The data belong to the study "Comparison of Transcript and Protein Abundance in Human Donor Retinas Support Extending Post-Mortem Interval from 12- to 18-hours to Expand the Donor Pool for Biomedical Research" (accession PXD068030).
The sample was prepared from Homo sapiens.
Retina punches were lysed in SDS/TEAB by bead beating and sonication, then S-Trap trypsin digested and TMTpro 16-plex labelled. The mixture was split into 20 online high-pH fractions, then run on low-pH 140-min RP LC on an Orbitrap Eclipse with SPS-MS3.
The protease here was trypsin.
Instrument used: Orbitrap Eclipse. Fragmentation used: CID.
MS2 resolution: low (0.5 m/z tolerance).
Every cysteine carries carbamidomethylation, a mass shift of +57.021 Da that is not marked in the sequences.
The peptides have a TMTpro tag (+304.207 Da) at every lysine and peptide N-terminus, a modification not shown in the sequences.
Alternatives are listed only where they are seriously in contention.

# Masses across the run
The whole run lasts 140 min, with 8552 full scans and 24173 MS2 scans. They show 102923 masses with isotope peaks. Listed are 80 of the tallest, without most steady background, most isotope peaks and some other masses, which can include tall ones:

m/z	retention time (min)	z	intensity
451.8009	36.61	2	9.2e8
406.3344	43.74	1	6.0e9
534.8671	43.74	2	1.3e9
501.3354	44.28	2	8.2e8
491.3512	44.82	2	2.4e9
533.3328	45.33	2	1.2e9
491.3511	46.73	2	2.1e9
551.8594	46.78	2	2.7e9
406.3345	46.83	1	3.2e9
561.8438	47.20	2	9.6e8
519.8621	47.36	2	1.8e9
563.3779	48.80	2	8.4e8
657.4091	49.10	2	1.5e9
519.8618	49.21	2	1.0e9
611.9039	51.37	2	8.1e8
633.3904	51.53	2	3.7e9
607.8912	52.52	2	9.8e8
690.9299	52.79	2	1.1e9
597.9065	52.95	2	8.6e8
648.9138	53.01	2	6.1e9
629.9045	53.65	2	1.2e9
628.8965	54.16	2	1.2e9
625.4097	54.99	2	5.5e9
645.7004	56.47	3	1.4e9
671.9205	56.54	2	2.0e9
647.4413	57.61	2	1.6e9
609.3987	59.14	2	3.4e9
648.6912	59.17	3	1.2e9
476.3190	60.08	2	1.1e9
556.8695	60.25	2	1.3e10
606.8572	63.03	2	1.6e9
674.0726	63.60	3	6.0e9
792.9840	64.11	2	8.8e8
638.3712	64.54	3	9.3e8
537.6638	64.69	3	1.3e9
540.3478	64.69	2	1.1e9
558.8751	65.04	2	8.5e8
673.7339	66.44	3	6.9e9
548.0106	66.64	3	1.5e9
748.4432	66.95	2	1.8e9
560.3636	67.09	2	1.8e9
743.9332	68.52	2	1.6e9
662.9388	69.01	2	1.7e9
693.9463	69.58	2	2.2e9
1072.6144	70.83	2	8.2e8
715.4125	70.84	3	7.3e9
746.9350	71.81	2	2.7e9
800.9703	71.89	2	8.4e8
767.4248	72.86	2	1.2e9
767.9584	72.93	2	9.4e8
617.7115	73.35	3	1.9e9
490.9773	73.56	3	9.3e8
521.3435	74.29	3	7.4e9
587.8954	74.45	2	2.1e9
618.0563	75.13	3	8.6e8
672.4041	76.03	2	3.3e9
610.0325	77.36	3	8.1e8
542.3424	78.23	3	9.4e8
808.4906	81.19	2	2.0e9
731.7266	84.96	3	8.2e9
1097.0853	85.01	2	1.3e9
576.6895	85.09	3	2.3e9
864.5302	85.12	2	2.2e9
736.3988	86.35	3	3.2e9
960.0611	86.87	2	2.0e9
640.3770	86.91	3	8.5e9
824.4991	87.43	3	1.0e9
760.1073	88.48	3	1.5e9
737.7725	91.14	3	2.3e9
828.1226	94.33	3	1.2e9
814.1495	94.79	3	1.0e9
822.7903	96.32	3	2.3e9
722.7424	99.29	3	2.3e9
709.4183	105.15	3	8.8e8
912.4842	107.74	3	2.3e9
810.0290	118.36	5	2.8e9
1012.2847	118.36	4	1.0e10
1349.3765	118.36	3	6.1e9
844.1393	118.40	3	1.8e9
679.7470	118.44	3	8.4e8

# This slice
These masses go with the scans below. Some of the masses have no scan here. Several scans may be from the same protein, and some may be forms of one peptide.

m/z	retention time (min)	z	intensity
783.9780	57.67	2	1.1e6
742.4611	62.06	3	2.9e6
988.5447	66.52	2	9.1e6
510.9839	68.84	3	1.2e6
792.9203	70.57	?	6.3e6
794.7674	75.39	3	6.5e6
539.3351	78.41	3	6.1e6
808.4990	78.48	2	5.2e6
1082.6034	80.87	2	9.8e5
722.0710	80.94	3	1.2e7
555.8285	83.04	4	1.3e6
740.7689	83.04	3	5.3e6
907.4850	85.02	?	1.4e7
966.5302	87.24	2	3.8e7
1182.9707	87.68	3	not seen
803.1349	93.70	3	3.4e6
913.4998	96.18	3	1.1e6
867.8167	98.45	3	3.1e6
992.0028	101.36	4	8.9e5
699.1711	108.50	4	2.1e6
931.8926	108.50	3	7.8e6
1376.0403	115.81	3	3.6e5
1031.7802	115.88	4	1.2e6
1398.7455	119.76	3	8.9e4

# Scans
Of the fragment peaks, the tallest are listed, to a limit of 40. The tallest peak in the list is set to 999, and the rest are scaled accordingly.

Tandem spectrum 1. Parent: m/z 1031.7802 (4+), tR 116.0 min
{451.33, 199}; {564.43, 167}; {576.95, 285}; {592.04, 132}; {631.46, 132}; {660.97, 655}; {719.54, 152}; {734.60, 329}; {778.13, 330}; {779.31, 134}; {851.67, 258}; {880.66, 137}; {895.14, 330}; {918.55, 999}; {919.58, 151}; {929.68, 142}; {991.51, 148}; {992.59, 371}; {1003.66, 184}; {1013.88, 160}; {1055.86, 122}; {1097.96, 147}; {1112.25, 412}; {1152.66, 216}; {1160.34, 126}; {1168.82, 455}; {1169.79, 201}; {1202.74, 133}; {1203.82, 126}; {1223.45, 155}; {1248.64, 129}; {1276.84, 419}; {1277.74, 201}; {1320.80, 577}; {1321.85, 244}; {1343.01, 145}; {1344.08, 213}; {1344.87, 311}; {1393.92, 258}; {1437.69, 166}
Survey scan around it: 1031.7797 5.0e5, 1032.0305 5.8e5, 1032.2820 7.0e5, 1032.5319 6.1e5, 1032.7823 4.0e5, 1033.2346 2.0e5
Peaks accounted for: 451.33 [y1] | 564.43 [y2] | 576.95 [y8^2+] | 660.97 [y10^2+] | 719.54 [b11^2+] | 734.60 [y11^2+] | 778.13 [y12^2+] | 851.67 [y13^2+] | 895.14 [y14^2+] | 991.51 [b15^2+] | 992.59 [b7] | 1055.86 [b16^2+] | 1112.25 [b17^2+] | 1152.66 [y8] | 1168.82 [b18^2+] | 1276.84 [b20-18^2+] | 1320.80 [y10] | 1321.85 [y10 isotope] | 1344.08 [y21^2+] | 1393.92 [b22-18^2+] | 1437.69 [b11]
Peptide: LSGTESISENDPFWNQLLSFSFPAPTSSSELK, 0.90

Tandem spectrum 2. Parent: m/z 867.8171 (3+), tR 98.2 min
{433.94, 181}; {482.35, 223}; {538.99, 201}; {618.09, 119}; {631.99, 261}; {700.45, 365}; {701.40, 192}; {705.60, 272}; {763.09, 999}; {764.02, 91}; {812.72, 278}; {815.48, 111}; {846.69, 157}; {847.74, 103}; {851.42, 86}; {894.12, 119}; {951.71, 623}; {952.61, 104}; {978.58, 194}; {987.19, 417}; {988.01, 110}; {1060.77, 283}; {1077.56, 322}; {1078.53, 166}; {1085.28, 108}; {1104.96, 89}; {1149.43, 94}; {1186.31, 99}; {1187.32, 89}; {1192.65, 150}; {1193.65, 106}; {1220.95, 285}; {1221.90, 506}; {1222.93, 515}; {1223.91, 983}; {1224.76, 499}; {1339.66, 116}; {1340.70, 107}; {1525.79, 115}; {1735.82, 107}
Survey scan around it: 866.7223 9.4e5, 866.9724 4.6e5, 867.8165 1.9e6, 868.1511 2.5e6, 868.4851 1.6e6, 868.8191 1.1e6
Peaks accounted for: 433.94 [b2^2+] | 482.35 [y4] | 538.99 [b4^2+] | 631.99 [b5^2+] | 700.45 [y6] | 701.40 [y6 isotope] | 705.60 [b6^2+] | 763.09 [b7^2+] | 812.72 [b8^2+] | 815.48 [y7] | 894.12 [b9^2+] | 951.71 [b10^2+] | 978.58 [y8] | 987.19 [b11^2+] | 1060.77 [b12^2+] | 1077.56 [y9] | 1078.53 [y9 isotope] | 1192.65 [y10] | 1193.65 [y10 isotope] | 1339.66 [y11] | 1340.70 [y11 isotope] | 1525.79 [y12] | 1735.82 [y14]
Peptide: EKPLWFDVYDAFPPLR, 0.99

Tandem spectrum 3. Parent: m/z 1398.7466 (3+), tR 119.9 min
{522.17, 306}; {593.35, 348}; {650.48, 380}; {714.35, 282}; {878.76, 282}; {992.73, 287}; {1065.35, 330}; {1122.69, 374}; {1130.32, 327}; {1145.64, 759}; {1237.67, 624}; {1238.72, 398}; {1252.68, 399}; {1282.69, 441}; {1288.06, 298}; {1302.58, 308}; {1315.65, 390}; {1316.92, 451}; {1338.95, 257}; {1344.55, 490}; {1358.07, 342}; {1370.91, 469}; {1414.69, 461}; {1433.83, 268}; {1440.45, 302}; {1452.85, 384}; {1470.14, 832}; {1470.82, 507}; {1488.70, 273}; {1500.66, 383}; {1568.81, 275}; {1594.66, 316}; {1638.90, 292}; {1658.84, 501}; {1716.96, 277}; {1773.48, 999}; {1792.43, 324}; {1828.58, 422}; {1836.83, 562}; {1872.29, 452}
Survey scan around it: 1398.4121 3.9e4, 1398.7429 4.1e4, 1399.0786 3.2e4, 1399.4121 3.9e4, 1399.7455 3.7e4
Peaks accounted for: 522.17 [y2] | 593.35 [y3] | 650.48 [y4] | 714.35 [b3] | 1065.35 [b18^2+] | 1122.69 [y8] | 1145.64 [b8] | 1237.67 [y9] | 1238.72 [y9 isotope] | 1315.65 [b10] | 1433.83 [y11-18] | 1500.66 [b12] | 1658.84 [b29^2+] | 1836.83 [b33^2+] | 1872.29 [b34^2+]
Peptide: YFVSSGSIAVNADSSVQLLAEEAVTLDMLDLGAAK as its M+1 isotope, 0.85

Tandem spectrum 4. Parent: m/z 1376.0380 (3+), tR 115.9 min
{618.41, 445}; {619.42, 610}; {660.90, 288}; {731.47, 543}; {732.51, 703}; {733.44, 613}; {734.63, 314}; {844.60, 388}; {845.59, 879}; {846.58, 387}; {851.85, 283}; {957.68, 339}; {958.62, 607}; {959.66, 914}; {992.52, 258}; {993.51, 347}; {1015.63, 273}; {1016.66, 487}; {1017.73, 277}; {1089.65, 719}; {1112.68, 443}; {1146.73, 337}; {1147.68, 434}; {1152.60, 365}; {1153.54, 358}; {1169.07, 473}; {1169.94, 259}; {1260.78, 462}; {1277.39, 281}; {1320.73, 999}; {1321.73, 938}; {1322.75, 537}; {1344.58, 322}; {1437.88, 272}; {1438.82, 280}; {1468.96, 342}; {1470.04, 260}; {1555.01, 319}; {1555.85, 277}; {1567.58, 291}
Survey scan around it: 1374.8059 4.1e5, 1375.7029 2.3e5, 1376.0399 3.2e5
Peaks accounted for: 660.90 [y10^2+] | 851.85 [y13^2+] | 992.52 [b7] | 1112.68 [b17^2+] | 1152.60 [y8] | 1169.07 [b18^2+] | 1277.39 [b20-18^2+] | 1320.73 [y10] | 1321.73 [y10 isotope] | 1344.58 [y21^2+] | 1437.88 [b11] | 1438.82 [b11 isotope] | 1555.01 [y12] | 1555.85 [y12 isotope] | 1567.58 [y25^2+]
Peptide: LSGTESISENDPFWN[+0.9840]QLLSFSFPAPTSSSELK as its M+1 isotope, 0.45; alternatively LSGTESISEN[+0.9840]DPFWNQLLSFSFPAPTSSSELK as its M+1 isotope, 0.20; alternatively LSGTESISENDPFWNQLLSFSFPAPTSSSELK as its M+2 isotope, 0.15; alternatively LSGTESISENDPFWNQ[+0.9840]LLSFSFPAPTSSSELK as its M+1 isotope, 0.10

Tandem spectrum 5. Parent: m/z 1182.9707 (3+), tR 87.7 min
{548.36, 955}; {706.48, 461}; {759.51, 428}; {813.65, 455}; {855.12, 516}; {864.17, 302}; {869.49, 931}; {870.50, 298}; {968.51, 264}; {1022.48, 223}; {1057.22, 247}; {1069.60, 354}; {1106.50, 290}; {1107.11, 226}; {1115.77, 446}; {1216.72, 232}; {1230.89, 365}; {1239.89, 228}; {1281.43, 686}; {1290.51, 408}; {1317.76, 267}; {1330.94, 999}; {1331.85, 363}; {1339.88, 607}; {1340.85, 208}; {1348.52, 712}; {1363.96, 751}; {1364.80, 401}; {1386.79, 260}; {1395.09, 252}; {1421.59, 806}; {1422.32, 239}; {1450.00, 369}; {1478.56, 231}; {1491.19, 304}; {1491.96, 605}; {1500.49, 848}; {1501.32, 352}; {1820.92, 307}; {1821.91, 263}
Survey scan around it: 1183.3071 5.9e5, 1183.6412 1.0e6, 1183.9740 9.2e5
Peaks accounted for: 548.36 [y2] | 706.48 [y4] | 759.51 [b4] | 813.65 [b12^2+] | 855.12 [b13-18^2+] | 864.17 [b13^2+] | 869.49 [y5] | 968.51 [y6] | 1022.48 [b16^2+] | 1057.22 [b17-18^2+] | 1069.60 [y7] | 1106.50 [b18-18^2+] | 1115.77 [b18^2+] | 1216.72 [y8] | 1239.89 [b20^2+] | 1290.51 [b21^2+] | 1317.76 [y9] | 1330.94 [y22^2+] | 1339.88 [b22^2+] | 1395.09 [y23^2+] | 1421.59 [b23^2+] | 1450.00 [b24^2+] | 1500.49 [b25^2+] | 1820.92 [y14] | 1821.91 [y14 isotope]
Peptide: ILLDQGQTHSVETPYGSVTFTVYGTPK, 0.99

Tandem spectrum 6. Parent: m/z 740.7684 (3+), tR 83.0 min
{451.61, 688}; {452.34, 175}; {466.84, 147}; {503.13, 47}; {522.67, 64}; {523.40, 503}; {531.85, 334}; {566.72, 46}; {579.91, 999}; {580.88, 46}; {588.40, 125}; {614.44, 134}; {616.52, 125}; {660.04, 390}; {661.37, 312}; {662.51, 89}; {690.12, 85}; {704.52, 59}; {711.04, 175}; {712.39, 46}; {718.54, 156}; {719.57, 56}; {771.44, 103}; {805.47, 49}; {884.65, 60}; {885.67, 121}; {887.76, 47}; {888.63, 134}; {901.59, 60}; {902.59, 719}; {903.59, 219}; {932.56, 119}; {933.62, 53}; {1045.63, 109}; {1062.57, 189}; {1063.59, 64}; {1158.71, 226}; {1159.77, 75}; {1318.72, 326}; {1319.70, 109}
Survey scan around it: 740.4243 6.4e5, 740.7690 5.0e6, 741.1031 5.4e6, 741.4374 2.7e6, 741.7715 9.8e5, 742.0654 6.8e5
Peaks accounted for: 466.84 [b7^2+] | 523.40 [b8^2+] | 531.85 [y7^2+] | 579.91 [b9^2+] | 588.40 [y8^2+] | 660.04 [b10^2+] | 661.37 [y3] | 662.51 [y3 isotope] | 704.52 [b5] | 718.54 [y4] | 719.57 [y4 isotope] | 771.44 [b13-18^2+] | 805.47 [y5] | 884.65 [y6-18] | 885.67 [b15^2+] | 902.59 [y6] | 903.59 [y6 isotope] | 932.56 [b7] | 933.62 [b7 isotope] | 1045.63 [b8] | 1062.57 [y7] | 1063.59 [y7 isotope] | 1158.71 [b9] | 1159.77 [b9 isotope] | 1318.72 [b10] | 1319.70 [b10 isotope]
Peptide: TVGAALDILCPSGPIK, 0.99

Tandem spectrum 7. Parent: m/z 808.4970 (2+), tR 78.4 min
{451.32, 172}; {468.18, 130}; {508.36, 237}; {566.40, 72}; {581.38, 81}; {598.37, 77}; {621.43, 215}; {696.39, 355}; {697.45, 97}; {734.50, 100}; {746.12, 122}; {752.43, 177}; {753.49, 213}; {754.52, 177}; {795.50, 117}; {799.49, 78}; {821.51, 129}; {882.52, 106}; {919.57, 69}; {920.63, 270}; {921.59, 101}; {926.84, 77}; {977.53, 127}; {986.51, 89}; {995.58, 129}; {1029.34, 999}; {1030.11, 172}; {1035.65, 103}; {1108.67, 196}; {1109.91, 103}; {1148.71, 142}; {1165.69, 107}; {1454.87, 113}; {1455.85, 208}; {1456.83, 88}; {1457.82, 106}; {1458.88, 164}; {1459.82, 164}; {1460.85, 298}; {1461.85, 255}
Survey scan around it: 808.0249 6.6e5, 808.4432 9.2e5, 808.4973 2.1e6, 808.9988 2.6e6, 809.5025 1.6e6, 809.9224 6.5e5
Peaks accounted for: 451.32 [y1] | 468.18 [b1] | 508.36 [y2] | 581.38 [b2] | 621.43 [y3] | 696.39 [b3] | 697.45 [b3 isotope] | 734.50 [y4] | 795.50 [b4] | 799.49 [prec-18^2+] | 821.51 [y5] | 882.52 [b5] | 920.63 [y6] | 921.59 [y6 isotope] | 977.53 [b6-18] | 995.58 [b6] | 1035.65 [y7] | 1108.67 [b7] | 1148.71 [y8] | 1165.69 [b8]
Peptide: YLDVSILGK, 0.99

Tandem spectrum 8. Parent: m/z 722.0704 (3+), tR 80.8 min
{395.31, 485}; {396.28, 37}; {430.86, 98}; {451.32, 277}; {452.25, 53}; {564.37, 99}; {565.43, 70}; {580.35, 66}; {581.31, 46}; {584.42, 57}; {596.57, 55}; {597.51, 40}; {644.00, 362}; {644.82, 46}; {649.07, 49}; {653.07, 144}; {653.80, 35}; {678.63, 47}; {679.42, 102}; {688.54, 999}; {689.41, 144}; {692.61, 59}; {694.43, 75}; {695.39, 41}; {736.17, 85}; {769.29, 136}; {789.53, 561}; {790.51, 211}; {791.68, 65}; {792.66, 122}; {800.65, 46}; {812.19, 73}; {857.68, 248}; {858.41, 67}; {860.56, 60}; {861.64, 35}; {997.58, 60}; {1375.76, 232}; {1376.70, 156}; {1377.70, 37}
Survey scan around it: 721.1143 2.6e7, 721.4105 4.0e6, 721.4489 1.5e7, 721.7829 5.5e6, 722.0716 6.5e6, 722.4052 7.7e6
Peaks accounted for: 395.31 [y4^2+] | 430.86 [y5^2+] | 451.32 [y1] | 564.37 [y2] | 596.57 [b7^2+] | 644.00 [b8-18^2+] | 653.07 [b8^2+] | 679.42 [b9-18^2+] | 688.54 [b9^2+] | 694.43 [b3] | 695.39 [b3 isotope] | 736.17 [y10^2+] | 789.53 [y4] | 790.51 [y4 isotope] | 792.66 [y11^2+] | 857.68 [b12^2+] | 860.56 [y5] | 861.64 [y5 isotope] | 1375.76 [b9] | 1376.70 [b9 isotope]
Peptide: FELSCYSLAPQIK, 0.99

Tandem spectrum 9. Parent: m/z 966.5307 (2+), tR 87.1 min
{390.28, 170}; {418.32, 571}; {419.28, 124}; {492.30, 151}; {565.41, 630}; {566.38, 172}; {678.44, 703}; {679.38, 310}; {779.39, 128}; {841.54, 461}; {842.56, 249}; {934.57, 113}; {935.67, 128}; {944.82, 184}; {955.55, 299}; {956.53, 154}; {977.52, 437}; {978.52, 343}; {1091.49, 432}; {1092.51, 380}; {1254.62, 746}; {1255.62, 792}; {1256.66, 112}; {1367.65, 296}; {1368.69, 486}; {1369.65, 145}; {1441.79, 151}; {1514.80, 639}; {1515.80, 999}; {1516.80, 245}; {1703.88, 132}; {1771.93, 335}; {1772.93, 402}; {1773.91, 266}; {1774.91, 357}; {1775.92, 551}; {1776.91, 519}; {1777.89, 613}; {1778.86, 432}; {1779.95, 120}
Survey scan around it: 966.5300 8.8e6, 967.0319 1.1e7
Peaks accounted for: 390.28 [a1] | 418.32 [b1] | 419.28 [b1 isotope] | 492.30 [y4] | 565.41 [b2] | 566.38 [b2 isotope] | 678.44 [b3 or y6] | 779.39 [y7] | 841.54 [b4] | 842.56 [b4 isotope] | 955.55 [b5] | 956.53 [b5 isotope] | 977.52 [y9] | 978.52 [y9 isotope] | 1091.49 [y10] | 1092.51 [y10 isotope] | 1254.62 [y11] | 1367.65 [y12] | 1514.80 [y13]
Peptide: LFIYNPTTGEFLGR, 0.99

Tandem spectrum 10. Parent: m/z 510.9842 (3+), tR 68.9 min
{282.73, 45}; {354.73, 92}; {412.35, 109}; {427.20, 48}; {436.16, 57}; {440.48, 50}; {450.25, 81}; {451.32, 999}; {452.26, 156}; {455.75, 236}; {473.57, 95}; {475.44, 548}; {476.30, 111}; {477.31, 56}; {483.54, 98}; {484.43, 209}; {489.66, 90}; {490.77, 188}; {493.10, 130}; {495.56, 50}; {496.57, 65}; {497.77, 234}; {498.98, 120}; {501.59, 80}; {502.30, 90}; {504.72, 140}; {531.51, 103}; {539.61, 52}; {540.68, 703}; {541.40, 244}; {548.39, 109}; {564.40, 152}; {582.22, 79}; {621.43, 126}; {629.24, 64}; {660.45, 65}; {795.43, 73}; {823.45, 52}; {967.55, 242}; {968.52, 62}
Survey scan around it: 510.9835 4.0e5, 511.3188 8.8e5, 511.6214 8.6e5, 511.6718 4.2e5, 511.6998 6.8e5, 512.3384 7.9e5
Peaks accounted for: 282.73 [y2^2+] | 354.73 [y4^2+] | 412.35 [b4^2+] | 436.16 [y5^2+] | 451.32 [y1] | 452.26 [y1 isotope] | 455.75 [b5^2+] | 475.44 [b6-18^2+] | 484.43 [b6^2+] | 531.51 [b2] | 540.68 [b7^2+] | 548.39 [y7-18^2+] | 564.40 [y2] | 621.43 [y3] | 660.45 [b3] | 823.45 [b4] | 967.55 [b6] | 968.52 [b6 isotope]
Peptide: LLEYSGLK, 0.99

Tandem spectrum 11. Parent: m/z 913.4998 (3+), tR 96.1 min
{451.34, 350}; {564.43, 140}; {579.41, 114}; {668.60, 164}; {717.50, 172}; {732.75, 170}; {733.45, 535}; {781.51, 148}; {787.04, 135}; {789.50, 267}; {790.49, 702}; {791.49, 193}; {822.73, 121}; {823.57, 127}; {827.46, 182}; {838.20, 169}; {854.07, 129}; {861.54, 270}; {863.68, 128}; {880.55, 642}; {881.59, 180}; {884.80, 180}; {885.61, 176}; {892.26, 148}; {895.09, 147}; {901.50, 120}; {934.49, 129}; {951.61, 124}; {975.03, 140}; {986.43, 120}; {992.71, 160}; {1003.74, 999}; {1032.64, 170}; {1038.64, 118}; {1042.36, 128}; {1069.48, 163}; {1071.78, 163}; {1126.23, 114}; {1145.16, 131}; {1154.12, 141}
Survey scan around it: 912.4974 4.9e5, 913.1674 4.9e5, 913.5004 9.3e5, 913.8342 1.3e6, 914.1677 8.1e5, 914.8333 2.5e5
Peaks accounted for: 451.34 [y1] | 579.41 [y2] | 717.50 [b3] | 733.45 [y4] | 789.50 [b10^2+] | 790.49 [y5] | 791.49 [y5 isotope] | 854.07 [b11^2+] | 880.55 [b4] | 901.50 [y6-17] | 975.03 [b14^2+] | 1003.74 [b15^2+] | 1032.64 [y8] | 1071.78 [b17-18^2+]
Peptide: WLLYPMQVELEGGQGPGQK, 0.90

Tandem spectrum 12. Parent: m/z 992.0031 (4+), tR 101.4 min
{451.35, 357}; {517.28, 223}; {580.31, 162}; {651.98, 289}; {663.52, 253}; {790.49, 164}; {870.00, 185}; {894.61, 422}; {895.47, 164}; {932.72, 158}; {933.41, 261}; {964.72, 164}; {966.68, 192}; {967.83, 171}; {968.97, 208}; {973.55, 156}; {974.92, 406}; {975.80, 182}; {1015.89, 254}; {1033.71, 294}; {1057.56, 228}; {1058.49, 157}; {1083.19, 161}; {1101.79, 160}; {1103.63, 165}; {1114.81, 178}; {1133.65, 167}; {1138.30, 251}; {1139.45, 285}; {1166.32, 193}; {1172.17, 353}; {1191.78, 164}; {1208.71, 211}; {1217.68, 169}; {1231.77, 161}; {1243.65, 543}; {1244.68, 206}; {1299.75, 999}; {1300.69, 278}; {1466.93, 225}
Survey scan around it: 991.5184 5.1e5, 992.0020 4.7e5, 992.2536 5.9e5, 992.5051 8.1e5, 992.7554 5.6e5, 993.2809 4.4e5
Peaks accounted for: 451.35 [y1] | 517.28 [y6^2+] | 580.31 [b2] | 663.52 [y3] | 790.49 [b4] | 973.55 [b6-17] | 974.92 [b15-18^2+] | 1033.71 [y6] | 1057.56 [y16^2+] | 1103.63 [b7] | 1114.81 [y17^2+] | 1208.71 [y19^2+] | 1231.77 [b8] | 1466.93 [b24^2+]
Peptide: QFPISLLQACSGMNDPDFGYSQGNPCILVK, 0.90

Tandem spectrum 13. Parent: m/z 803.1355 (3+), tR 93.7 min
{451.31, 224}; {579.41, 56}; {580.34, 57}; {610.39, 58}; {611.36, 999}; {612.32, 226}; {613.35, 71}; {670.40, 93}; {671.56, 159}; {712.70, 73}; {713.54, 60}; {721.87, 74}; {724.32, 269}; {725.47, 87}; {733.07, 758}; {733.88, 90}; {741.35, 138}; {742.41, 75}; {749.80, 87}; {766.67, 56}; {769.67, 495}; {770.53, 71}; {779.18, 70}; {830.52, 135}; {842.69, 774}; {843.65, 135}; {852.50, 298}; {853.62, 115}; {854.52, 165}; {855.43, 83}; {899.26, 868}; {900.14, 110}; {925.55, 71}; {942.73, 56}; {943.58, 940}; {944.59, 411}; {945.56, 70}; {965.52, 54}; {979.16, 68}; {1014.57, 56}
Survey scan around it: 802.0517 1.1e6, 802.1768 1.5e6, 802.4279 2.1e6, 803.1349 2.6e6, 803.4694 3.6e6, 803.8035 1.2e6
Peaks accounted for: 451.31 [y1] | 611.36 [y2] | 612.32 [y2 isotope] | 671.56 [b10^2+] | 721.87 [b11^2+] | 733.07 [y11^2+] | 769.67 [b12-18^2+] | 830.52 [b5] | 842.69 [b14^2+] | 852.50 [y5] | 853.62 [y5 isotope] | 899.26 [b15^2+] | 925.55 [b6-18] | 943.58 [b6] | 944.59 [b6 isotope] | 965.52 [y6] | 979.16 [b16^2+]
Peptide: DLPTVLPPGFTIGAICK, 0.90

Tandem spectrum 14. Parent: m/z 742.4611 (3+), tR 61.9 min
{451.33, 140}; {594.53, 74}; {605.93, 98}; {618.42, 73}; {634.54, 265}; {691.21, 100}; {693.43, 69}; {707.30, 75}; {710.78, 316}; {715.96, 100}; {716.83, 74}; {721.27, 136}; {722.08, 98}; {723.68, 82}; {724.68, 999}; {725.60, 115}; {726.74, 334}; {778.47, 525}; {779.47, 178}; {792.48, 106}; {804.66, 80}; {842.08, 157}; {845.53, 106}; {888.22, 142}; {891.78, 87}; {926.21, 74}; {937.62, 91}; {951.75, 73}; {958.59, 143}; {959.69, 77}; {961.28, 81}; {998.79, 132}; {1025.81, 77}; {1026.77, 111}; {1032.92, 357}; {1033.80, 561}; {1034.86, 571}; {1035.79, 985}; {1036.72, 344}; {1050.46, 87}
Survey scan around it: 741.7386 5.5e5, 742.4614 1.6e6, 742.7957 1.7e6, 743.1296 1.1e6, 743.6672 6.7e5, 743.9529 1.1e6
Peaks accounted for: 451.33 [y1] | 605.93 [y5^2+] | 618.42 [b3] | 634.54 [y6^2+] | 691.21 [y7^2+] | 724.68 [b8^2+] | 778.47 [y4] | 779.47 [y4 isotope] | 804.66 [y9^2+] | 845.53 [b5] | 888.22 [b11^2+] | 958.59 [b6] | 959.69 [b6 isotope]
Peptide: AIENLIGKPTEK, 0.99

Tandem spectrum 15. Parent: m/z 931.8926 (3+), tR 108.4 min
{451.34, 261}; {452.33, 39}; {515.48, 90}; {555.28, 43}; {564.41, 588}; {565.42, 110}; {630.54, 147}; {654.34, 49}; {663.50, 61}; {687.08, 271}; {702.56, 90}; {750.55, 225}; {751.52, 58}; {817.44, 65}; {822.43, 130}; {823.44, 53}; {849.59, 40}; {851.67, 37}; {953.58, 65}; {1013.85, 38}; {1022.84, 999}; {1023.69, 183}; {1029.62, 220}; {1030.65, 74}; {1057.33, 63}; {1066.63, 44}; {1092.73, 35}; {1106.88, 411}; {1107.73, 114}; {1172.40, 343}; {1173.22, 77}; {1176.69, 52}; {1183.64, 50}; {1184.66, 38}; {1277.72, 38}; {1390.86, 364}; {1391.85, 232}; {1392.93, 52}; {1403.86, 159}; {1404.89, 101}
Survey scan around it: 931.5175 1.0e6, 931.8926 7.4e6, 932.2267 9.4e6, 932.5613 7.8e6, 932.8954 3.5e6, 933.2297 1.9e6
Peaks accounted for: 451.34 [y1] | 452.33 [y1 isotope] | 515.48 [b7^2+ or b2-18] | 564.41 [y2] | 565.42 [y2 isotope] | 663.50 [y3] | 687.08 [b10-18^2+] | 702.56 [y10^2+] | 750.55 [y4] | 751.52 [y4 isotope] | 817.44 [b5] | 849.59 [y5] | 851.67 [b13^2+] | 1022.84 [b16^2+] | 1029.62 [b7] | 1030.65 [b7 isotope] | 1057.33 [b17-18^2+] | 1092.73 [y7] | 1106.88 [b18-18^2+] | 1172.40 [b19^2+] | 1277.72 [b9] | 1390.86 [b10] | 1391.85 [b10 isotope] | 1403.86 [y10] | 1404.89 [y10 isotope]
Peptide: LN[+0.9840]GQVLVFTLPLTDQVSVIK, 0.90

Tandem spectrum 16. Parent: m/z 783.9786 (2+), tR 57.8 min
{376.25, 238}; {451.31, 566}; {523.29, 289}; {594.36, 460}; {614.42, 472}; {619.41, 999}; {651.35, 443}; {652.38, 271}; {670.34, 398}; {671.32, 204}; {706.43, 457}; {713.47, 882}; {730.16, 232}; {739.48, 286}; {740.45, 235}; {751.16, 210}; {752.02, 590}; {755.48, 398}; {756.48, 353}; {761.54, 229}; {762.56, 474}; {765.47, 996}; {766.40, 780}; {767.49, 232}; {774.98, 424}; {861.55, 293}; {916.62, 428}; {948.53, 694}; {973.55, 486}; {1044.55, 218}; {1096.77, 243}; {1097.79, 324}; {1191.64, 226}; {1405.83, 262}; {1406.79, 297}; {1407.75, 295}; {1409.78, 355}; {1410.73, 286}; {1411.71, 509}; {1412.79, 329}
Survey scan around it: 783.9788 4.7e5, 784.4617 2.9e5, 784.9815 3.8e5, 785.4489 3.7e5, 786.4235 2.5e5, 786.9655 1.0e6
Peaks accounted for: 376.25 [b1] | 451.31 [y1] | 523.29 [b2] | 594.36 [b3] | 619.41 [y3] | 651.35 [b4] | 706.43 [y4] | 774.98 [prec-18^2+] | 861.55 [b6] | 916.62 [y6] | 948.53 [b7] | 973.55 [y7] | 1044.55 [y8] | 1191.64 [y9]
Peptide: AFAGPLSPAK, 0.99

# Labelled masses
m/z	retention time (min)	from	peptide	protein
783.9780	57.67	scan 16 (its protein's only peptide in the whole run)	AFAGPLSPAK	ANKLE2 (rests on one peptide)
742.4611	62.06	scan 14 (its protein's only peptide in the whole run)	AIENLIGKPTEK	RSF1 (rests on one peptide)
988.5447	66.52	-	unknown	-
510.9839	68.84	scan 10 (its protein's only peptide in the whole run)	LLEYSGLK	A2ML1 (rests on one peptide)
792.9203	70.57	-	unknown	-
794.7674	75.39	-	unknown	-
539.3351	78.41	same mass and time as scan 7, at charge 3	YLDVSILGK	METTL3
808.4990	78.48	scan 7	YLDVSILGK	METTL3
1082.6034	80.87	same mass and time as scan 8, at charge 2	FELSCYSLAPQIK	ASS1
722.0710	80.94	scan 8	FELSCYSLAPQIK	ASS1
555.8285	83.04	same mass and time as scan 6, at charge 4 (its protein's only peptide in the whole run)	TVGAALDILCPSGPIK	GLB1 (rests on one peptide)
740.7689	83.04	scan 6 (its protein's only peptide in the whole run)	TVGAALDILCPSGPIK	GLB1 (rests on one peptide)
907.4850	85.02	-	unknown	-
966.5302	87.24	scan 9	LFIYNPTTGEFLGR	ATP1B3
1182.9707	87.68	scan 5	ILLDQGQTHSVETPYGSVTFTVYGTPK	NDRG2
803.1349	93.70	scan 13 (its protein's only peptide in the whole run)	DLPTVLPPGFTIGAICK	HMBS (rests on one peptide)
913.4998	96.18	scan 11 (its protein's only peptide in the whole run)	WLLYPMQVELEGGQGPGQK	ITGA7 (rests on one peptide)
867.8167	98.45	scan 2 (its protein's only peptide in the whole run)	EKPLWFDVYDAFPPLR	MRPS23 (rests on one peptide)
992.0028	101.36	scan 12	QFPISLLQACSGMNDPDFGYSQGNPCILVK	ATP1B3
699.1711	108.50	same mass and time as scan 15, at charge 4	LN[+0.9840]GQVLVFTLPLTDQVSVIK	SF3A1
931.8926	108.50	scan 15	LN[+0.9840]GQVLVFTLPLTDQVSVIK	SF3A1
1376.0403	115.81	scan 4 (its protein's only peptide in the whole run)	LSGTESISENDPFWN[+0.9840]QLLSFSFPAPTSSSELK as its M+1 isotope (uncertain)	DYM (rests on one peptide)
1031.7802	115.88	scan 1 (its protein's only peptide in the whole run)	LSGTESISENDPFWNQLLSFSFPAPTSSSELK	DYM (rests on one peptide)
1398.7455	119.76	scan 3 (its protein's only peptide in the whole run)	YFVSSGSIAVNADSSVQLLAEEAVTLDMLDLGAAK as its M+1 isotope	ATP5F1D (rests on one peptide)

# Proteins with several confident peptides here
- Scans 9 and 12: 2 peptides of Sodium/potassium-transporting ATPase subunit beta-3 (ATP1B3, P54709). These scans cover residues 18-31 and 145-174 of its 279 residues.